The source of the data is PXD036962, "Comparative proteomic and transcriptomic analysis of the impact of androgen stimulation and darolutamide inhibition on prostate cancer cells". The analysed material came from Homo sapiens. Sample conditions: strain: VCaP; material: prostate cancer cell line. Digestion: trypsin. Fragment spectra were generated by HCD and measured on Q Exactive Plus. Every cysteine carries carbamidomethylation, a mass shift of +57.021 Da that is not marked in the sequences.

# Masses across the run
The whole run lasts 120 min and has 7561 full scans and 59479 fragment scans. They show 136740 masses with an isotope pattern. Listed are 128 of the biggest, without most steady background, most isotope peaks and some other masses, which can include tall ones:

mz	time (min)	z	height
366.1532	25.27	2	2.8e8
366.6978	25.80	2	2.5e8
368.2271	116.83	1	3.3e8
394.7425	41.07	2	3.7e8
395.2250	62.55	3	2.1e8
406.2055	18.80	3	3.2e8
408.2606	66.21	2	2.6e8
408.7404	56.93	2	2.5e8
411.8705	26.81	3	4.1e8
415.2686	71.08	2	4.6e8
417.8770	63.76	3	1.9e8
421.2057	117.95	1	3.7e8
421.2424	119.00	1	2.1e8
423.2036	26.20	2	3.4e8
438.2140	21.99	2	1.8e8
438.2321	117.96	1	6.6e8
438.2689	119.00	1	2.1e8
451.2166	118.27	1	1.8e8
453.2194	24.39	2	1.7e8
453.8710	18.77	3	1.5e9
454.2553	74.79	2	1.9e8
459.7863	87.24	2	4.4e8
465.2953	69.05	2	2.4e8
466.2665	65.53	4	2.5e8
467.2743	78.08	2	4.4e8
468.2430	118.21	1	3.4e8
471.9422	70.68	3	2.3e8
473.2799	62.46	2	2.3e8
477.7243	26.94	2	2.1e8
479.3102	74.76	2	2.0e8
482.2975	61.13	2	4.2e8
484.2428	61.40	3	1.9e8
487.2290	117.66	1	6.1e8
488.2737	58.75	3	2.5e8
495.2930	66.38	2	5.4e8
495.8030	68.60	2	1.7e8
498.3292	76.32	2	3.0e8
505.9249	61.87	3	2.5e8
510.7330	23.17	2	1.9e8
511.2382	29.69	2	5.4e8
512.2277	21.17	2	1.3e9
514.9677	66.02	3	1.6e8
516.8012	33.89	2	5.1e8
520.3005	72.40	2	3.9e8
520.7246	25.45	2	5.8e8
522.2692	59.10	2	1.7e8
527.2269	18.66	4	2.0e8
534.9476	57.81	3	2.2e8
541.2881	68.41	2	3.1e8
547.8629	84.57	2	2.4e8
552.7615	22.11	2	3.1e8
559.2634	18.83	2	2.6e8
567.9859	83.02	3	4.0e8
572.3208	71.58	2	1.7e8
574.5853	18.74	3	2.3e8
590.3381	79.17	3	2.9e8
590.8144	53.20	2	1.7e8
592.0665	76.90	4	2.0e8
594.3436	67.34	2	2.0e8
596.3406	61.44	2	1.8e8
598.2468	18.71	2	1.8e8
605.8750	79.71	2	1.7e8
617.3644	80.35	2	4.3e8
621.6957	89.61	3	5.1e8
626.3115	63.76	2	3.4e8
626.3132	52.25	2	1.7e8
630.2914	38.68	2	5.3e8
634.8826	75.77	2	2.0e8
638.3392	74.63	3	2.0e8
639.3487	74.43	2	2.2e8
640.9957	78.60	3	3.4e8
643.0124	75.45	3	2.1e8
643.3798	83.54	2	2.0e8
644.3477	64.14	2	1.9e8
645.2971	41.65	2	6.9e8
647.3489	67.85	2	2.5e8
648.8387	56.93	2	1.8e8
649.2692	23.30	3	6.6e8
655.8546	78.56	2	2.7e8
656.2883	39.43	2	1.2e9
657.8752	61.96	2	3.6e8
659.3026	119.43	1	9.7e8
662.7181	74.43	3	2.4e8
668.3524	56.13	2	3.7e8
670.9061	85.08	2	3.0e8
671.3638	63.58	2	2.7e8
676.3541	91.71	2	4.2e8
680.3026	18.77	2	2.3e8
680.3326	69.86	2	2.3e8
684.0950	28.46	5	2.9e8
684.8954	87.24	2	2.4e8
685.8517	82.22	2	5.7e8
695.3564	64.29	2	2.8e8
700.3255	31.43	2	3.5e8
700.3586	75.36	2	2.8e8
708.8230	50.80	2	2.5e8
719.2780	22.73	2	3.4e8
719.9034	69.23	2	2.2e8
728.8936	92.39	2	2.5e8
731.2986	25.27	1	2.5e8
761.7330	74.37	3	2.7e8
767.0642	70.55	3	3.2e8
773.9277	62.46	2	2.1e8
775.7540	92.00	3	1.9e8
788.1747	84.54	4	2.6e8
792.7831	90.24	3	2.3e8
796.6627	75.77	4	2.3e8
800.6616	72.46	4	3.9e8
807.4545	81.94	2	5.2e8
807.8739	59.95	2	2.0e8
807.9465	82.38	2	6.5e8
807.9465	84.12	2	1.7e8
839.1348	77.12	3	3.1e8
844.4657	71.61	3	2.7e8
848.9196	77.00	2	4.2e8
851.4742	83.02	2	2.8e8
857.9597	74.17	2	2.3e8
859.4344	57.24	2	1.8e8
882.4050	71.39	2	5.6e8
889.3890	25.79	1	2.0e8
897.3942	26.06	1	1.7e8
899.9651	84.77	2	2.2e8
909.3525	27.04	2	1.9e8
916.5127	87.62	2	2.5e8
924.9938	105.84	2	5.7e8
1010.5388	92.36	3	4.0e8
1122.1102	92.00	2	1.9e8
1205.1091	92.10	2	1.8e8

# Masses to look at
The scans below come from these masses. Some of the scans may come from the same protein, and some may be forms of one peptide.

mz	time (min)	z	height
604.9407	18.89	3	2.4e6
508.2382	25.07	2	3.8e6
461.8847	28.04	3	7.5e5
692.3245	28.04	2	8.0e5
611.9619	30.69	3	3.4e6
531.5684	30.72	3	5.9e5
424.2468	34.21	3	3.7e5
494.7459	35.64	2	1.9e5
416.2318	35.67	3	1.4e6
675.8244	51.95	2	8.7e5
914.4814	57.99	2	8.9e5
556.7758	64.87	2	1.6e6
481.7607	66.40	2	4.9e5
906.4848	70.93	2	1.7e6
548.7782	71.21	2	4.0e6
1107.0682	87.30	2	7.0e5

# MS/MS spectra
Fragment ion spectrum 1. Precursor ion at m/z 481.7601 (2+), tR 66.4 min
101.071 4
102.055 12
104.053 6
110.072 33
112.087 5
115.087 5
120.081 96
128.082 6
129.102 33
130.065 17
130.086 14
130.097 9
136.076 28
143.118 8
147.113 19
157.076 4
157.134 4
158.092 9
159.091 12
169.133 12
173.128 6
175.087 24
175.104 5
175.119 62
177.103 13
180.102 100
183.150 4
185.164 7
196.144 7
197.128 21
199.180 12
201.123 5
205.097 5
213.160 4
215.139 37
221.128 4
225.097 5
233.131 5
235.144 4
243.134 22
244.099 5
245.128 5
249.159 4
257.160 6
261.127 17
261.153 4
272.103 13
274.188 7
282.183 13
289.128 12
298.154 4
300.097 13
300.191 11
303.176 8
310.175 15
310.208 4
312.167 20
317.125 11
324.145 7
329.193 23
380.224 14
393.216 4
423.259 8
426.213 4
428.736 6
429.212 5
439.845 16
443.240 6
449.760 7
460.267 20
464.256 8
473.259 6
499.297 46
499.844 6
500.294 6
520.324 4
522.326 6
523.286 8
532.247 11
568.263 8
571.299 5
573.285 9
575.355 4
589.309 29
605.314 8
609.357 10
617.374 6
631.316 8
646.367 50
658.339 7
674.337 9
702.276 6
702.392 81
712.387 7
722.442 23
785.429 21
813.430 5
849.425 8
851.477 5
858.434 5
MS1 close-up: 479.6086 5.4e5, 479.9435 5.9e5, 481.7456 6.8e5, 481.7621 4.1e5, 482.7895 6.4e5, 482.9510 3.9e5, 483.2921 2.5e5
Candidate peptides:
#1 LM[+15.9949]LEWVR - very strong
Assignments: Imm-E (102.055), Imm-M (104.053), Imm-R-NH3 (112.087), y1-NH3 (158.092), Imm-W (159.091), y1 (175.119), b2-CH4SO (197.128), a2 (233.131), y2-NH3 (257.160), b2 (261.127), y2 (274.188), y3-NH3 (443.240), parent-CH4SO 2+ (449.760), y3 (460.267), y4-H2O (571.299), y4 (589.309), y5 (702.392), y6-CH4SO (785.429), y6 (849.425)

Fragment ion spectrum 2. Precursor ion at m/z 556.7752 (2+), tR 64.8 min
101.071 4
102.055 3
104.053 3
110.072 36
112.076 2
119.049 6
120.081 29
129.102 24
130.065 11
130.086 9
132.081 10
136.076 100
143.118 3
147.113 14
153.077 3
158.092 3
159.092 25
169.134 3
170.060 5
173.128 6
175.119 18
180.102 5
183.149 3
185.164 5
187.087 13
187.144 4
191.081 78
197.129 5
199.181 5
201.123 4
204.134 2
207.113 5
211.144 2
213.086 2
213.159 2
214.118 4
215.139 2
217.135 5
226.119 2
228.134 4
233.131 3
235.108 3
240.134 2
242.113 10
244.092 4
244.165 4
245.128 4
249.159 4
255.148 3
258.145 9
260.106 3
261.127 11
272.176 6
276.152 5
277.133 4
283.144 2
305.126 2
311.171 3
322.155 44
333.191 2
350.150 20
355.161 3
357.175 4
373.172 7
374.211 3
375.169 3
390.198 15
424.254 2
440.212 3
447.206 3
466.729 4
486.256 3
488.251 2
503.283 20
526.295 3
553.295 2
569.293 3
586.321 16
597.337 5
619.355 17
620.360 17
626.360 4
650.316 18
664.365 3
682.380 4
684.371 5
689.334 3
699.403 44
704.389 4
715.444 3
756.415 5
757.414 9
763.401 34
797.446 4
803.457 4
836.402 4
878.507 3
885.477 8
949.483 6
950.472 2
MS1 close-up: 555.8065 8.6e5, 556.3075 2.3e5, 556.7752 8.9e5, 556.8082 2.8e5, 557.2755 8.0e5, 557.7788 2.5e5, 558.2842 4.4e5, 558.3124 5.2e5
Candidate peptides:
#1 YWLM[+15.9949]LNEK - very strong
Assignments: Imm-E (102.055), Imm-M (104.053), y1-H2O (129.102), y1-NH3 (130.086), Imm-Y (136.076), y1 (147.113), Imm-W (159.092), y2-H2O (258.145), y2 (276.152), a2 (322.155), b2 (350.150), int LNE (357.175), y3-NH3 (373.172), int LM[+15.9949]L (374.211), int M[+15.9949]LN (375.169), y3 (390.198), int WLM[+15.9949] (447.206), y7-NH3 2+ (466.729), y4-NH3 (486.256), int LM[+15.9949]LN (488.251), y4 (503.283), y5-CH4SO (586.321), y5 (650.316), y6-CH4SO (699.403), y6 (763.401), y7-CH4SO (885.477), y7 (949.483)

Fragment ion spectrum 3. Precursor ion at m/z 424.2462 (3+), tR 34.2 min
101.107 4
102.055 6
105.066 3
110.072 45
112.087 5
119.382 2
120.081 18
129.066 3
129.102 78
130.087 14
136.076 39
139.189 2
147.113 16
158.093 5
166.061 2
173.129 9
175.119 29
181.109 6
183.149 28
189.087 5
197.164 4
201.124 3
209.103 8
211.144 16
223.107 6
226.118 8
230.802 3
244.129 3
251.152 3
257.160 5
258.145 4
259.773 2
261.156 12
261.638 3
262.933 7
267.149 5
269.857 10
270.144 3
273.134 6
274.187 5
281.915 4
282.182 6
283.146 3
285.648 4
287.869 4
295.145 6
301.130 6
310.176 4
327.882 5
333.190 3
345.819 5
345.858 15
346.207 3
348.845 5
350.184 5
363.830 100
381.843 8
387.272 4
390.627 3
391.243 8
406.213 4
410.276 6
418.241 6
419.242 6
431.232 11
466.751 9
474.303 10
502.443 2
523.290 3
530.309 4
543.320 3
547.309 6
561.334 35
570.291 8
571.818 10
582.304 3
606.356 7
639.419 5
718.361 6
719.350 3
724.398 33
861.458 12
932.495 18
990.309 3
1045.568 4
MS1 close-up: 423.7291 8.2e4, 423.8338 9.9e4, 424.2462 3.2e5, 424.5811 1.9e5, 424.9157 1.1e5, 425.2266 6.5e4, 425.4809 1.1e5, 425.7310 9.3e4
Candidate peptides:
#1 KPLAHYSSLVR - very strong
Assignments: a1 (101.107), Imm-H (110.072), Imm-R-NH3 (112.087), Imm-Y (136.076), y1-NH3 (158.093), y1 (175.119), y2-NH3 (257.160), y2 (274.187), int PLA (282.182), y3 (387.272), b4 (410.276), parent-H2O 3+ (418.241), int PLAH (419.242), y7 2+ (431.232), y8 2+ (466.751), y4 (474.303), y9 2+ (523.290), b5-NH3 (530.309), y5-H2O (543.320), y5 (561.334), y10 2+ (571.818), int PLAHY (582.304), y6 (724.398), y7 (861.458), y8 (932.495)

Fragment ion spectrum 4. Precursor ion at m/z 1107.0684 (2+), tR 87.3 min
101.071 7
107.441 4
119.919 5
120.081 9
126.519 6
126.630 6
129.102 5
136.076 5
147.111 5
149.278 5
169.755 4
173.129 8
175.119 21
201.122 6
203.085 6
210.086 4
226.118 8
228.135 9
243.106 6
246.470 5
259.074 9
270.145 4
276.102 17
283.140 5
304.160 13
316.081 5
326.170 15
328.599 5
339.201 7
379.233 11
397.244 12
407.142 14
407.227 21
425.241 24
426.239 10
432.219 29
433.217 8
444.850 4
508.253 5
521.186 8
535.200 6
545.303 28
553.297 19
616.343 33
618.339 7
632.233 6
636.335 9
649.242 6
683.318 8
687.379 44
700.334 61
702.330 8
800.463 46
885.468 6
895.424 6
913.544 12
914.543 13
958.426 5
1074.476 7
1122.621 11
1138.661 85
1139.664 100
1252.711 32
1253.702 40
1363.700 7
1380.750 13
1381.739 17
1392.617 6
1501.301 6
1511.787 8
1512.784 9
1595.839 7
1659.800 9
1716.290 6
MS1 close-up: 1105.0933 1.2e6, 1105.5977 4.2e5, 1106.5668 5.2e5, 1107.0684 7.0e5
Candidate peptides:
#1 Q[+0.9840]LTVQMMQNPQILAALQER - moderate
#2 QLTVQMMQN[+0.9840]PQILAALQER - very weak
#3 QLTVQMMQ[+0.9840]NPQILAALQER - very weak
Assignments for the first candidate: Imm-Q (101.071), int TV-CO (173.129), y1 (175.119), int TV (201.122), int PQ (226.118), int VQ (228.135), y2 (304.160), b3-H2O (326.170), int PQI (339.201), b4-H2O (425.241), y3 (432.219), y4 (545.303), b5-H2O (553.297), y5 (616.343), y11-NH3 2+ (618.339), y6 (687.379), y7 (800.463), y8 (913.544), y8 isotope (914.543), y10 (1138.661), y10 isotope (1139.664), y11 (1252.711), y12 (1380.750), y13 (1511.787), y13 isotope (1512.784)

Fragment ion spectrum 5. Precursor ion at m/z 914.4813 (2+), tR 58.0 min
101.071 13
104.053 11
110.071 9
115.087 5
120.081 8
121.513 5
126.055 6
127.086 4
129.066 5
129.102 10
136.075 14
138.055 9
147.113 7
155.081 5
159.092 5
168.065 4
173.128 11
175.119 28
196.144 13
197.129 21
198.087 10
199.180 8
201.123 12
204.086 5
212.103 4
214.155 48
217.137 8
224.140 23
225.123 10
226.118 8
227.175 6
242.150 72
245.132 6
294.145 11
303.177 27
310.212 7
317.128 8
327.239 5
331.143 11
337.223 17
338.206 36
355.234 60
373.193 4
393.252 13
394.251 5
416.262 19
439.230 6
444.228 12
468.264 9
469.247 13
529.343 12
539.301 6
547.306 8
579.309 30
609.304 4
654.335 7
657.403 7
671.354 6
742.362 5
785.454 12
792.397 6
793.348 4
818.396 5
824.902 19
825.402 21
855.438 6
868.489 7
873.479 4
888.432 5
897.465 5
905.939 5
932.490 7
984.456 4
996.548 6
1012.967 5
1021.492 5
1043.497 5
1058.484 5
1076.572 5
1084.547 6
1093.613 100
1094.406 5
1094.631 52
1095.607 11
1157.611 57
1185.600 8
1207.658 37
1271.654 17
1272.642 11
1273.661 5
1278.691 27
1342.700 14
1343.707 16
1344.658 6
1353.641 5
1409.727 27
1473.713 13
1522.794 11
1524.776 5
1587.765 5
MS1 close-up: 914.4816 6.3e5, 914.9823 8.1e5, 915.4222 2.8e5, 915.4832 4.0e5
Candidate peptides:
#1 QLIMANPQM[+15.9949]QQLIQR - very strong
Assignments: a1 (101.071), Imm-M (104.053), y1 (175.119), int LI-CO (199.180), int NP (212.103), a2 (214.155), int IM-CO (217.137), b2-H2O (224.140), b2-NH3 (225.123), int PQ (226.118), int LI (227.175), b2 (242.150), int IM (245.132), y2 (303.177), int MAN (317.128), a3 (327.239), b3-H2O (337.223), b3-NH3 (338.206), b3 (355.234), y3 (416.262), b4-H2O (468.264), b4-NH3 (469.247), y4 (529.343), b5-H2O (539.301), y9-CH4SO 2+ (547.306), y9 2+ (579.309), b6-NH3 (654.335), y5 (657.403), b6 (671.354), y6 (785.454), y7 (932.490), b9 (1043.497), y9-CH4SO (1093.613), y9 (1157.611), y10-CH4SO (1207.658), y10 (1271.654), y11-CH4SO (1278.691), y11 (1342.700), y11 isotope (1343.707), y12-CH4SO (1409.727), y12 (1473.713)

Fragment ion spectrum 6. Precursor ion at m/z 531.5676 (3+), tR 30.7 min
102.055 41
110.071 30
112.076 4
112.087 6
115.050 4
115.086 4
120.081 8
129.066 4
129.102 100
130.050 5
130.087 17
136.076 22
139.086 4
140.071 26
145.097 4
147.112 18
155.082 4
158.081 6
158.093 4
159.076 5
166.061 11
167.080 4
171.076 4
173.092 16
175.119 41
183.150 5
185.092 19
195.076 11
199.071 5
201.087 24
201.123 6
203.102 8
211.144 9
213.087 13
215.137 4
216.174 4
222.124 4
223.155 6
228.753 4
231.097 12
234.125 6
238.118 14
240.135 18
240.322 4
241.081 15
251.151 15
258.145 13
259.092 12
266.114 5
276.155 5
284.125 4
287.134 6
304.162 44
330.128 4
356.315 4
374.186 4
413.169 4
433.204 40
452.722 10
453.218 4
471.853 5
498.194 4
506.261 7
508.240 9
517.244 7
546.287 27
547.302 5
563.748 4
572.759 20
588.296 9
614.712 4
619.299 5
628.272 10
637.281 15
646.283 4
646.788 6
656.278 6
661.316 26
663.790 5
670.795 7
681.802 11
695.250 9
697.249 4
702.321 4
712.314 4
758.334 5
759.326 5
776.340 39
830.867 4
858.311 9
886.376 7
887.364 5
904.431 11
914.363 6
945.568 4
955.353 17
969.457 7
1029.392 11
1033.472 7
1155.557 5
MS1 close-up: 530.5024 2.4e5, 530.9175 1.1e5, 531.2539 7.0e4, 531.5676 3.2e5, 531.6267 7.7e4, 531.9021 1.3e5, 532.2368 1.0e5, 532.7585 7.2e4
Candidate peptides:
#1 ETAEEEKDDLEER - very strong
Assignments: a1 (102.055), Imm-R-NH3 (112.087), y1-NH3 (158.093), y1 (175.119), a2 (203.102), b2-H2O (213.087), b2 (231.097), b3-H2O (284.125), y2-NH3 (287.134), y2 (304.162), int AEE (330.128), b4-H2O (413.169), y3 (433.204), y7 2+ (452.722), y8-H2O 2+ (508.240), y8 2+ (517.244), y4 (546.287), y9-H2O 2+ (572.759), y10-H2O 2+ (637.281), y10 2+ (646.283), y10 2+ isotope (646.788), y5 (661.316), y11 2+ (681.802), y6-H2O (758.334), y6 (776.340), y7 (904.431), b8-H2O (914.363), b9-H2O (1029.392), y8 (1033.472)

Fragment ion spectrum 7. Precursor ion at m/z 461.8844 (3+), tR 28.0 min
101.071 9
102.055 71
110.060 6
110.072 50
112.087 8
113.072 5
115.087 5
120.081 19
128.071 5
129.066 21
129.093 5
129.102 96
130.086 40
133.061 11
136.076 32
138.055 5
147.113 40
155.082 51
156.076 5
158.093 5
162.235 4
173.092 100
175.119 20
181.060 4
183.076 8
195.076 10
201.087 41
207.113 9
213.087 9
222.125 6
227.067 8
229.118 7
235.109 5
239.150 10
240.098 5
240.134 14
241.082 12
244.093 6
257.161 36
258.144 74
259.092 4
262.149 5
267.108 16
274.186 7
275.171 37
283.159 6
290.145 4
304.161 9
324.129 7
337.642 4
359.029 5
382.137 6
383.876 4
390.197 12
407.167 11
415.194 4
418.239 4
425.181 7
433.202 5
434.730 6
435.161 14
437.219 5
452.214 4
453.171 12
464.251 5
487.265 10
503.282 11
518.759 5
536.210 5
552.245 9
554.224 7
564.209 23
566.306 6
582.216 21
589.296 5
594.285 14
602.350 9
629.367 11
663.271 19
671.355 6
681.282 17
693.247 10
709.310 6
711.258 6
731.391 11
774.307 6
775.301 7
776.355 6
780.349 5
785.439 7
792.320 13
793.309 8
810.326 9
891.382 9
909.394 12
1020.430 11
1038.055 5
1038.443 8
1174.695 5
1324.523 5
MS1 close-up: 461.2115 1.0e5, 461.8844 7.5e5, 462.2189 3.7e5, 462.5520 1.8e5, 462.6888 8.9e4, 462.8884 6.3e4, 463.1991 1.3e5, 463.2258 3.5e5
Candidate peptides:
#1 AEEADHEVLDQK - very strong
Assignments: Imm-Q (101.071), Imm-E (102.055), Imm-H (110.072), y1-H2O (129.102), y1-NH3 (130.086), y1 (147.113), a2 (173.092), b2-H2O (183.076), b2 (201.087), y2-H2O (257.161), y2-NH3 (258.144), y2 (275.171), int ADH (324.129), int DHE (382.137), y3 (390.197), y7 2+ (434.730), int EADH (453.171), y4 (503.282), y9-H2O 2+ (518.759), y5 (602.350), y6 (731.391)

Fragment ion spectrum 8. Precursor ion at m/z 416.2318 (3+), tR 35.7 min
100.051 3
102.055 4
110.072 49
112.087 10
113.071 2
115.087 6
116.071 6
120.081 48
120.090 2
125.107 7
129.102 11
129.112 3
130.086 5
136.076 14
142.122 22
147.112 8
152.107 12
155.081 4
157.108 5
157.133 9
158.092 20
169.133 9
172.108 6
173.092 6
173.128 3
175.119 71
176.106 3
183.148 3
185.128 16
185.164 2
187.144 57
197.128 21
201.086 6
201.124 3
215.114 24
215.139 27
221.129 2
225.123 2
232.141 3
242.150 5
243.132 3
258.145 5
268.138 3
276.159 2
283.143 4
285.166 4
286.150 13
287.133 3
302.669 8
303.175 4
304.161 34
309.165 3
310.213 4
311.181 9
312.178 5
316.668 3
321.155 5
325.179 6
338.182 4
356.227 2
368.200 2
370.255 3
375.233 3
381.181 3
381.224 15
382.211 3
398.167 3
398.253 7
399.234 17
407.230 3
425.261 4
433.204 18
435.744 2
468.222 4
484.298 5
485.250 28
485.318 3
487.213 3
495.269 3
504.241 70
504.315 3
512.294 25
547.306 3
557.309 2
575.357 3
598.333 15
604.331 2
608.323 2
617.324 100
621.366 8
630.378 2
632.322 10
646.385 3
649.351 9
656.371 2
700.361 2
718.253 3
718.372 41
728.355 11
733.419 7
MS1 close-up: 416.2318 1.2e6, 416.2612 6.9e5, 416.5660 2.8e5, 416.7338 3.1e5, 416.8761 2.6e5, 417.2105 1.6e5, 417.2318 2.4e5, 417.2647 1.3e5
Candidate peptides:
#1 RQINHIFYR - very strong
Assignments: Imm-H (110.072), Imm-R-NH3 (112.087), Imm-F (120.081), a1 (129.112), Imm-Y (136.076), y1-H2O (157.108), y1-NH3 (158.092), y1 (175.119), b2-NH3 (268.138), b2 (285.166), b5-NH3 2+ (316.668), y2-NH3 (321.155), b5 2+ (325.179), y2 (338.182), y5 2+ (368.200), a3 (370.255), b3-NH3 (381.224), b3 (398.253), y3-NH3 (468.222), a4 (484.298), y3 (485.250), b4-NH3 (495.269), b4 (512.294), y4 (598.333), b5-NH3 (632.322), b5 (649.351), y5-NH3 (718.372)

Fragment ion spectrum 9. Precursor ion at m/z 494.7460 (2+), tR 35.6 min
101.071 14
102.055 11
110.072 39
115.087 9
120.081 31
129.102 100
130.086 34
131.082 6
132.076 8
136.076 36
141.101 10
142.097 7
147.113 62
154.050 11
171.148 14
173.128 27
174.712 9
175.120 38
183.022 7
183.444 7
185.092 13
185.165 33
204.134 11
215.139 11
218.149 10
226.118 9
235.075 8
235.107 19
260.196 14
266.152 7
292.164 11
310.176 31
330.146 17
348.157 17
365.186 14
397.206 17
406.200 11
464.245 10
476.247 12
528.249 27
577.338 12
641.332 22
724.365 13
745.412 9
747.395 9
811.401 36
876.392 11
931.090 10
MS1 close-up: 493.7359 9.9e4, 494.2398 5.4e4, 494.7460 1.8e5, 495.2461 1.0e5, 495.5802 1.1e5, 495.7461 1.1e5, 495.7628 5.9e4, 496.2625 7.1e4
Candidate peptides:
#1 ISM[+15.9949]LYM[+15.9949]AK - very strong
Assignments: y1-H2O (129.102), y1-NH3 (130.086), Imm-Y (136.076), y1 (147.113), a2 (173.128), y2 (218.149), b3-H2O (330.146), b3 (348.157), y3 (365.186), y4 (528.249), y5 (641.332), y6-CH4SO (724.365), y7-CH4SO (811.401)

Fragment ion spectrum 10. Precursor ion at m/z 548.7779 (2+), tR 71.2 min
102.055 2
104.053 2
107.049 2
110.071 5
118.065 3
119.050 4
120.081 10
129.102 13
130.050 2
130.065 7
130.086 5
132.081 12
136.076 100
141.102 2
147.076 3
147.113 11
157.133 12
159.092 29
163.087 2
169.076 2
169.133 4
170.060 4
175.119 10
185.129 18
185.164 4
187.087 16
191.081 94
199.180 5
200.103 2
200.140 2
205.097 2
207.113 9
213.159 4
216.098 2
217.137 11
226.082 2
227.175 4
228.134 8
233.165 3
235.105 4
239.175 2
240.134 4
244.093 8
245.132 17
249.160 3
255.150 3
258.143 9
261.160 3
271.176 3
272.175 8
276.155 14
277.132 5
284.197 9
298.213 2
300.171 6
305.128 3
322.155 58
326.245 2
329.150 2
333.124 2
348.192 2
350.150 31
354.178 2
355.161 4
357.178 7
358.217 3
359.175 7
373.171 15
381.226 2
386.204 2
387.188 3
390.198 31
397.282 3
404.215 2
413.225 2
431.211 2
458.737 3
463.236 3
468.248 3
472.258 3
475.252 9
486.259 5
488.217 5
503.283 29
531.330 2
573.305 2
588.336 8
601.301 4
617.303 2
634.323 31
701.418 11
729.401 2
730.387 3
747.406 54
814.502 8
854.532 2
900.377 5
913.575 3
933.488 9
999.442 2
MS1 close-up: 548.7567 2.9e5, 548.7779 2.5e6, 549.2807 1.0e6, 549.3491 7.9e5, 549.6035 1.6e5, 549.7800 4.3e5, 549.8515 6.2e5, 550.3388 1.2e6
Against scan 2, the neutral mass is about 15.99 Da lighter. The peaks in common include scan 2's b2, y1, y2, y3 and y4. Shifted by that mass: scan 2's y5 to 634.323, y6 to 747.406, y7 to 933.488.
Candidate peptides:
#1 YWLMLNEK - very strong
Assignments: Imm-E (102.055), Imm-M (104.053), y1-H2O (129.102), y1-NH3 (130.086), Imm-Y (136.076), y1 (147.113), Imm-W (159.092), int LN-CO (200.140), int NE-CO (216.098), int LM-CO (217.137), int NE-H2O (226.082), int LN (228.134), int NE (244.093), int LM (245.132), y2-H2O (258.143), int WL-CO (272.175), y2 (276.155), int WL (300.171), a2 (322.155), b2 (350.150), int LNE (357.178), int LML (358.217), int MLN (359.175), y3-NH3 (373.171), y3 (390.198), int WLM (431.211), y7-NH3 2+ (458.737), b3 (463.236), int LMLN (472.258), y4-NH3 (486.259), int MLNE (488.217), y4 (503.283), y5-NH3 (617.303), y5 (634.323), y6-H2O (729.401), y6-NH3 (730.387), y6 (747.406), y7 (933.488)

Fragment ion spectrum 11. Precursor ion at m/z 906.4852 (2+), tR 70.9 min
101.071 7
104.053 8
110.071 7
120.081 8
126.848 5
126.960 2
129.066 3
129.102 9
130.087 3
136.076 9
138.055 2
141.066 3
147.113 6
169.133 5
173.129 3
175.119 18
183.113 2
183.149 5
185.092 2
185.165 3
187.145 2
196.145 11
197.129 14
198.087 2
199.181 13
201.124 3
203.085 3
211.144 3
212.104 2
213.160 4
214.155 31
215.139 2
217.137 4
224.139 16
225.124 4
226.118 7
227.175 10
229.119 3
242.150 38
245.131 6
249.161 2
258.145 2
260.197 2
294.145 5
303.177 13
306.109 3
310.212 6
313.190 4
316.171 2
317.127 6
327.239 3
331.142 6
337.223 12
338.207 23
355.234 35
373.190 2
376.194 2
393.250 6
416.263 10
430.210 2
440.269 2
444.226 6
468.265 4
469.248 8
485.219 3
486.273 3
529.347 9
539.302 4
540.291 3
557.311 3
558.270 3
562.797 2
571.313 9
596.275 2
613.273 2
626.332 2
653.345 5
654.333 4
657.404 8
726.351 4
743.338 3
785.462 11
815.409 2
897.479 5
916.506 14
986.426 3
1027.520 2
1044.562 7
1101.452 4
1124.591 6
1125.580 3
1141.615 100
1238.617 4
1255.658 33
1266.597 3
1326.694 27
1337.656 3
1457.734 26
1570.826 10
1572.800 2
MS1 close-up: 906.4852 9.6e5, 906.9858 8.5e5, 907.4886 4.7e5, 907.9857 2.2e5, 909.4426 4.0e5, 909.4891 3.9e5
Relative to scan 5, the neutral mass is about 15.99 Da lighter. Recurring here: that scan's b2, b3, y1, y2, y3, y4, y5 and y6. Moved by the same mass, divided by the ion's charge: that scan's y7 to 916.506, y9 to 1141.615, y9 2+ to 571.313, y10 to 1255.658, y11 to 1326.694.
Candidate peptides:
#1 QLIMANPQMQQLIQR - very strong
Assignments: a1 (101.071), Imm-M (104.053), y1 (175.119), int LI-CO (199.181), int MA (203.085), int NP (212.104), a2 (214.155), int IM-CO (217.137), b2-H2O (224.139), b2-NH3 (225.124), int PQ (226.118), int LI (227.175), b2 (242.150), int IM (245.131), y2 (303.177), int IMA (316.171), int MAN (317.127), a3 (327.239), b3-H2O (337.223), b3-NH3 (338.207), b3 (355.234), y3 (416.263), int IMAN (430.210), b4-H2O (468.265), b4-NH3 (469.248), int PQMQ (485.219), b4 (486.273), y4 (529.347), b5-H2O (539.302), b5 (557.311), y9-NH3 2+ (562.797), y9 2+ (571.313), int PQMQQ (613.273), b6-H2O (653.345), b6-NH3 (654.333), y5 (657.404), y6 (785.462), parent-H2O 2+ (897.479), y7 (916.506), y8 (1044.562), y9-NH3 (1124.591), y9 (1141.615), y10 (1255.658), b11-NH3 (1266.597), y11 (1326.694), y12 (1457.734), y13 (1570.826)

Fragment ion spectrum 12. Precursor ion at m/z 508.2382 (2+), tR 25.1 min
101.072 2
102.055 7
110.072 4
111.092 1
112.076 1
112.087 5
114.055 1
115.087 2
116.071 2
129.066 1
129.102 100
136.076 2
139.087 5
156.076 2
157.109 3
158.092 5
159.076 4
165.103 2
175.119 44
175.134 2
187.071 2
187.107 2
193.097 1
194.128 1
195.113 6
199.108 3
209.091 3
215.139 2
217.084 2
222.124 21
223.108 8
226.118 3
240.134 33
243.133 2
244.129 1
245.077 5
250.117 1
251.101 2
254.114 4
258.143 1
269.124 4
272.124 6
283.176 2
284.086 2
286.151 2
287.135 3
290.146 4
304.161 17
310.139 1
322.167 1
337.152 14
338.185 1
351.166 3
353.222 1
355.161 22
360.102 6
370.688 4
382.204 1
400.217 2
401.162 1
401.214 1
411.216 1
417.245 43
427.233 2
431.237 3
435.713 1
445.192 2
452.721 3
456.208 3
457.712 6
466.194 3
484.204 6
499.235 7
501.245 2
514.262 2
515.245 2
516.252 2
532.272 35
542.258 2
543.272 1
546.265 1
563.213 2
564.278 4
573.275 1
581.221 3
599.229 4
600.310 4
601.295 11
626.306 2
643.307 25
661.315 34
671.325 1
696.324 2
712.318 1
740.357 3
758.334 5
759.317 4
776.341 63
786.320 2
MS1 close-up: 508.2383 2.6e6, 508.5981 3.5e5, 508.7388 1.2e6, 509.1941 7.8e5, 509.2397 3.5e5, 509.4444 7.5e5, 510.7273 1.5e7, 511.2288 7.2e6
Candidate peptides:
#1 [-17.0265]-QKDEDLER - very strong
Assignments: Imm-Q (101.072), Imm-E (102.055), Imm-R-NH3 (112.087), y1-H2O (157.109), y1-NH3 (158.092), y1 (175.119), int LE-CO (215.139), int DE-CO (217.084), b2-H2O (222.124), b2-NH3 (223.108), b2 (240.134), int LE (243.133), int KD (244.129), int DE (245.077), y2-H2O (286.151), y2-NH3 (287.135), y2 (304.161), b3-H2O (337.152), b3 (355.161), int DED (360.102), y3-NH3 (400.217), y3 (417.245), y7 2+ (452.721), a4 (456.208), b4-H2O (466.194), b4 (484.204), parent-H2O 2+ (499.235), y4-H2O (514.262), y4-NH3 (515.245), y4 (532.272), b5-H2O (581.221), b5 (599.229), y5-H2O (643.307), y5 (661.315), b6 (712.318), y6-H2O (758.334), y6-NH3 (759.317), y6 (776.341)

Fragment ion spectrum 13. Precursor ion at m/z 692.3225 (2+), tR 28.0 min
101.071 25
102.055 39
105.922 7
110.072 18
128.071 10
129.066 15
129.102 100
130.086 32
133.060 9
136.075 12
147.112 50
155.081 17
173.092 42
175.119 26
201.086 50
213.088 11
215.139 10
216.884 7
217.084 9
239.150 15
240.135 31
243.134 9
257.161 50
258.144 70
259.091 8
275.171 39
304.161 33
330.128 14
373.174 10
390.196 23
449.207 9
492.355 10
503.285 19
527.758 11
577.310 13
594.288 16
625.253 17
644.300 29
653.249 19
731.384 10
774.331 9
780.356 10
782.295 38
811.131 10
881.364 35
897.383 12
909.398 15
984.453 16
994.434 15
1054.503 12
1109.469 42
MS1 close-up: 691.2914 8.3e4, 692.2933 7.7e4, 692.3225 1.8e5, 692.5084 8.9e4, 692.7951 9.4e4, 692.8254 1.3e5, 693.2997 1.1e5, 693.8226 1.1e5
Same neutral mass as scan 7, at another charge and at about the same time. The peaks in common include scan 7's b2, y1, y2, y3, y4 and y6.
Candidate peptides:
#1 AEEADHEVLDQK - very strong
Assignments: Imm-Q (101.071), Imm-E (102.055), Imm-H (110.072), y1-H2O (129.102), y1-NH3 (130.086), y1 (147.112), a2 (173.092), b2 (201.086), y2-H2O (257.161), y2-NH3 (258.144), int EE (259.091), y2 (275.171), b3 (330.128), y3-NH3 (373.174), y3 (390.196), y4 (503.285), y9 2+ (527.758), a6 (625.253), b6 (653.249), y6 (731.384), b7 (782.295), b8 (881.364), b9 (994.434), y9 (1054.503), b10 (1109.469)

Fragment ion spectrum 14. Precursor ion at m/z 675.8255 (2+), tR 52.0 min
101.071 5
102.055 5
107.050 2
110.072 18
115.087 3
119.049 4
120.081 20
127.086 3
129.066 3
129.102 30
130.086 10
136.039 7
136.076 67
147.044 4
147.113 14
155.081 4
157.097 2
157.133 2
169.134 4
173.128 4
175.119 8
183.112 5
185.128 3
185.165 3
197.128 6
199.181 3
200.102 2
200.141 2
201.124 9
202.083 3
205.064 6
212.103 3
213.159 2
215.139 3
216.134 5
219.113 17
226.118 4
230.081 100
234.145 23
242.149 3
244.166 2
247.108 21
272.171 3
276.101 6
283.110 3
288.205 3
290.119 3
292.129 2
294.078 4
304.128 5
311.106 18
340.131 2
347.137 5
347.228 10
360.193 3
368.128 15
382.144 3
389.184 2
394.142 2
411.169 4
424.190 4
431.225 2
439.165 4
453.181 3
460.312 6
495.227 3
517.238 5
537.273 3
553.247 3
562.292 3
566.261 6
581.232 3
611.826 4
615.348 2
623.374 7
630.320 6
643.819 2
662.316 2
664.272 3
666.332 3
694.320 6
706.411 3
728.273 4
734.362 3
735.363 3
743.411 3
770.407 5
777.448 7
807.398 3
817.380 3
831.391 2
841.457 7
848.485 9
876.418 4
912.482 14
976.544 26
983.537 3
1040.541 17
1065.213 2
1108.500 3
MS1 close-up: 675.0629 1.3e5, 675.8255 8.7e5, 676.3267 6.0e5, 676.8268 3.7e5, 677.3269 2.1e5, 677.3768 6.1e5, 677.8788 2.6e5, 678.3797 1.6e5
Candidate peptides:
#1 YM[+15.9949]GAAAM[+15.9949]YLISK - very strong
Assignments: y1-H2O (129.102), y1-NH3 (130.086), Imm-Y (136.076), y1 (147.113), int GAA (200.102), y2-H2O (216.134), y2 (234.145), b2-CH4SO (247.108), int M[+15.9949]GA (276.101), a2 (283.110), int AAM[+15.9949] (290.119), b3-CH4SO (304.128), b2 (311.106), a3 (340.131), int M[+15.9949]GAA (347.137), y3 (347.228), b3 (368.128), int AM[+15.9949]Y (382.144), a4 (411.169), int M[+15.9949]YL (424.190), b4 (439.165), int AAM[+15.9949]Y (453.181), y4 (460.312), int AM[+15.9949]YL (495.227), b6-CH4SO (517.238), int M[+15.9949]YLI (537.273), a6 (553.247), b6 (581.232), y5 (623.374), b7-CH4SO (664.272), y6-CH4SO (706.411), b7 (728.273), y6 (770.407), y7-CH4SO (777.448), y7 (841.457), y8-CH4SO (848.485), y8 (912.482), y10-CH4SO (976.544), y9 (983.537), y10 (1040.541)

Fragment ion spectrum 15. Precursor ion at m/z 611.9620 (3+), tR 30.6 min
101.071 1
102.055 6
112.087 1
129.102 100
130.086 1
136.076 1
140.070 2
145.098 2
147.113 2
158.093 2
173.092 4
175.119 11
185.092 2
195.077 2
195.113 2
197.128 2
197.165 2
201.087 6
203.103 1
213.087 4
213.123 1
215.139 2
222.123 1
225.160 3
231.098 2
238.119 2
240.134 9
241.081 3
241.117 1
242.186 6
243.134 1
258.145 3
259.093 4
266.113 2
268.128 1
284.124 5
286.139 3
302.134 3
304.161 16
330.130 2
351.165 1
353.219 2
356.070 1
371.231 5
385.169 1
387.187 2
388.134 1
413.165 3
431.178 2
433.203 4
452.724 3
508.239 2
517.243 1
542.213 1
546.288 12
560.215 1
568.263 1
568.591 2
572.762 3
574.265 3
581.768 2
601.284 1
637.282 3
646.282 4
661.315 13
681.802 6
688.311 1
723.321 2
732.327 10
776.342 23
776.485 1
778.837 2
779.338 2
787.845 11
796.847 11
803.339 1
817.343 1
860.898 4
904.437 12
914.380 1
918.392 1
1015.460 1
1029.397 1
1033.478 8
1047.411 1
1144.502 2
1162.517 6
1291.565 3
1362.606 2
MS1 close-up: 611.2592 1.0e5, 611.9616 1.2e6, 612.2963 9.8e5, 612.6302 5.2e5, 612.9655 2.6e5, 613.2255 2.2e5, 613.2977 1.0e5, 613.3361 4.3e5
Compared with scan 6, this peptide measures about 241.18 Da heavier. The peaks in common include that scan's y5, y6, y7, y7 2+, y8, y8 2+, y10 2+ and y11 2+.
Candidate peptides:
#1 LKETAEEEKDDLEER - very strong
Assignments: Imm-E (102.055), Imm-R-NH3 (112.087), int TA-CO (145.098), y1-NH3 (158.093), int TA (173.092), y1 (175.119), int AE (201.087), int ET-CO (203.103), int ET-H2O (213.087), int LE-CO (215.139), b2-NH3 (225.160), int ET (231.098), int KE-H2O (240.134), int EE-H2O (241.081), b2 (242.186), int LE (243.134), int KE (258.145), int EE (259.093), int ETA-H2O (284.124), int ETA (302.134), y2 (304.161), int AEE (330.130), b3-H2O (353.219), b3 (371.231), int EEK (387.187), int EEE (388.134), int ETAE (431.178), y3 (433.203), y7 2+ (452.724), y8-H2O 2+ (508.239), y8 2+ (517.243), y4 (546.288), y9-H2O 2+ (572.762), y14 3+ (574.265), y9 2+ (581.768), y10-H2O 2+ (637.282), y10 2+ (646.282), y5 (661.315), y11 2+ (681.802), y12-H2O 2+ (723.321), y12 2+ (732.327), y6 (776.342), y13-H2O 2+ (787.845), y13 2+ (796.847), y14 2+ (860.898), y7 (904.437), y8-H2O (1015.460), y8 (1033.478), y9-H2O (1144.502), y9 (1162.517), y10 (1291.565), y11 (1362.606)

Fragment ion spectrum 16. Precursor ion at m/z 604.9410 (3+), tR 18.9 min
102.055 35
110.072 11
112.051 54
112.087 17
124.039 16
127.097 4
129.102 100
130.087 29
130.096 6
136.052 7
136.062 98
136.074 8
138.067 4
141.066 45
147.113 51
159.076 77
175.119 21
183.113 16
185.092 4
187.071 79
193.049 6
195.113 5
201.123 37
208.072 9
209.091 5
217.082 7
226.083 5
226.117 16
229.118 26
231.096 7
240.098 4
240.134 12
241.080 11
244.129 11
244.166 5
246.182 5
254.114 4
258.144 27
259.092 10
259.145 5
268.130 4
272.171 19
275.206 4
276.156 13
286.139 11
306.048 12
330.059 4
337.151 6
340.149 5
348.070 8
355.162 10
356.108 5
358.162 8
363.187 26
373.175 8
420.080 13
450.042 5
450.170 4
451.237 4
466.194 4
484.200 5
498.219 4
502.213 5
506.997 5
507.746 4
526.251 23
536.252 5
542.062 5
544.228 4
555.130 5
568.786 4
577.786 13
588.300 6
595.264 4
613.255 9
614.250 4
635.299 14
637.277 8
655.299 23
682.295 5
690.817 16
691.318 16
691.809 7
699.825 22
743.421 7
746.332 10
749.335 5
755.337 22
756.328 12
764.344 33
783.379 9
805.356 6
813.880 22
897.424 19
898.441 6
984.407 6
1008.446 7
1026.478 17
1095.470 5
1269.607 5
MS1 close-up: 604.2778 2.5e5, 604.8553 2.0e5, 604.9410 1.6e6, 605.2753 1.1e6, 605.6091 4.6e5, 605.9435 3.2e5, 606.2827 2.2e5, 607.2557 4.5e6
Candidate peptides:
#1 GEVEEDKENKEYSEK - very strong
Assignments: Imm-E (102.055), y1-H2O (129.102), y1-NH3 (130.087), Imm-Y (136.074), y1 (147.113), a2 (159.076), b2 (187.071), int EV-CO (201.123), int SE (217.082), int EV (229.118), int EE-CO (231.096), int EE-H2O (241.080), int DK (244.129), a3 (258.144), int EE (259.092), b3-H2O (268.130), y2 (276.156), b3 (286.139), int EVE-H2O (340.149), int EDK-H2O (355.162), int EVE (358.162), y3 (363.187), int EDK (373.175), int EEDK (502.213), y4 (526.251), b5 (544.228), y9-H2O 2+ (568.786), y9 2+ (577.786), y10 2+ (635.299), y5-H2O (637.277), y5 (655.299), y11-H2O 2+ (690.817), y11-NH3 2+ (691.318), y11 2+ (699.825), y12-H2O 2+ (755.337), y12 2+ (764.344), y6 (783.379), y13-NH3 2+ (805.356), y13 2+ (813.880), y7 (897.424), y8-H2O (1008.446), y8 (1026.478), y10 (1269.607)

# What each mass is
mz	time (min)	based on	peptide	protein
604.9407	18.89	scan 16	GEVEEDKENKEYSEK	GOLGB1
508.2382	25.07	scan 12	[-17.0265]-QKDEDLER	GOLGB1
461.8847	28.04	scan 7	AEEADHEVLDQK	GOLGB1
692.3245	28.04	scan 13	AEEADHEVLDQK	GOLGB1
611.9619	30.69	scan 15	LKETAEEEKDDLEER	GOLGB1
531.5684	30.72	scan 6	ETAEEEKDDLEER	GOLGB1
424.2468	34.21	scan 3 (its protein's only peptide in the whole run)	KPLAHYSSLVR	NBR1 (rests on one peptide)
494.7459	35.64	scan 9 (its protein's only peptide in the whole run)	ISM[+15.9949]LYM[+15.9949]AK	SHTN1 (rests on one peptide)
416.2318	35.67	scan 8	RQINHIFYR	PPP2R5D
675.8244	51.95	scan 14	YM[+15.9949]GAAAM[+15.9949]YLISK	PTGES2
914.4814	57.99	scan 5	QLIMANPQM[+15.9949]QQLIQR	UBQLN1 (or a close relative)
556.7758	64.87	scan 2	YWLM[+15.9949]LNEK	PTGES2
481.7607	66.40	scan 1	LM[+15.9949]LEWVR	SAAL1
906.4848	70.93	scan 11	QLIMANPQMQQLIQR	UBQLN1 (or a close relative)
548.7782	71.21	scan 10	YWLMLNEK	PTGES2
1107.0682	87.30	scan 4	Q[+0.9840]LTVQMMQNPQILAALQER (site uncertain)	NAP1L1

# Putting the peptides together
- Scans 2, 10 and 14: 2 peptides of Prostaglandin E synthase 2 (PTGES2, Q9H7Z7). These scans cover residues 209-216 and 280-291 of its 377 residues.
- Scans 6, 7, 12, 13, 15 and 16: 5 peptides of Golgin subfamily B member 1 (GOLGB1, Q14789). These scans cover residues 585-596, 1035-1049, 1911-1925 and 2118-2125 of its 3259 residues.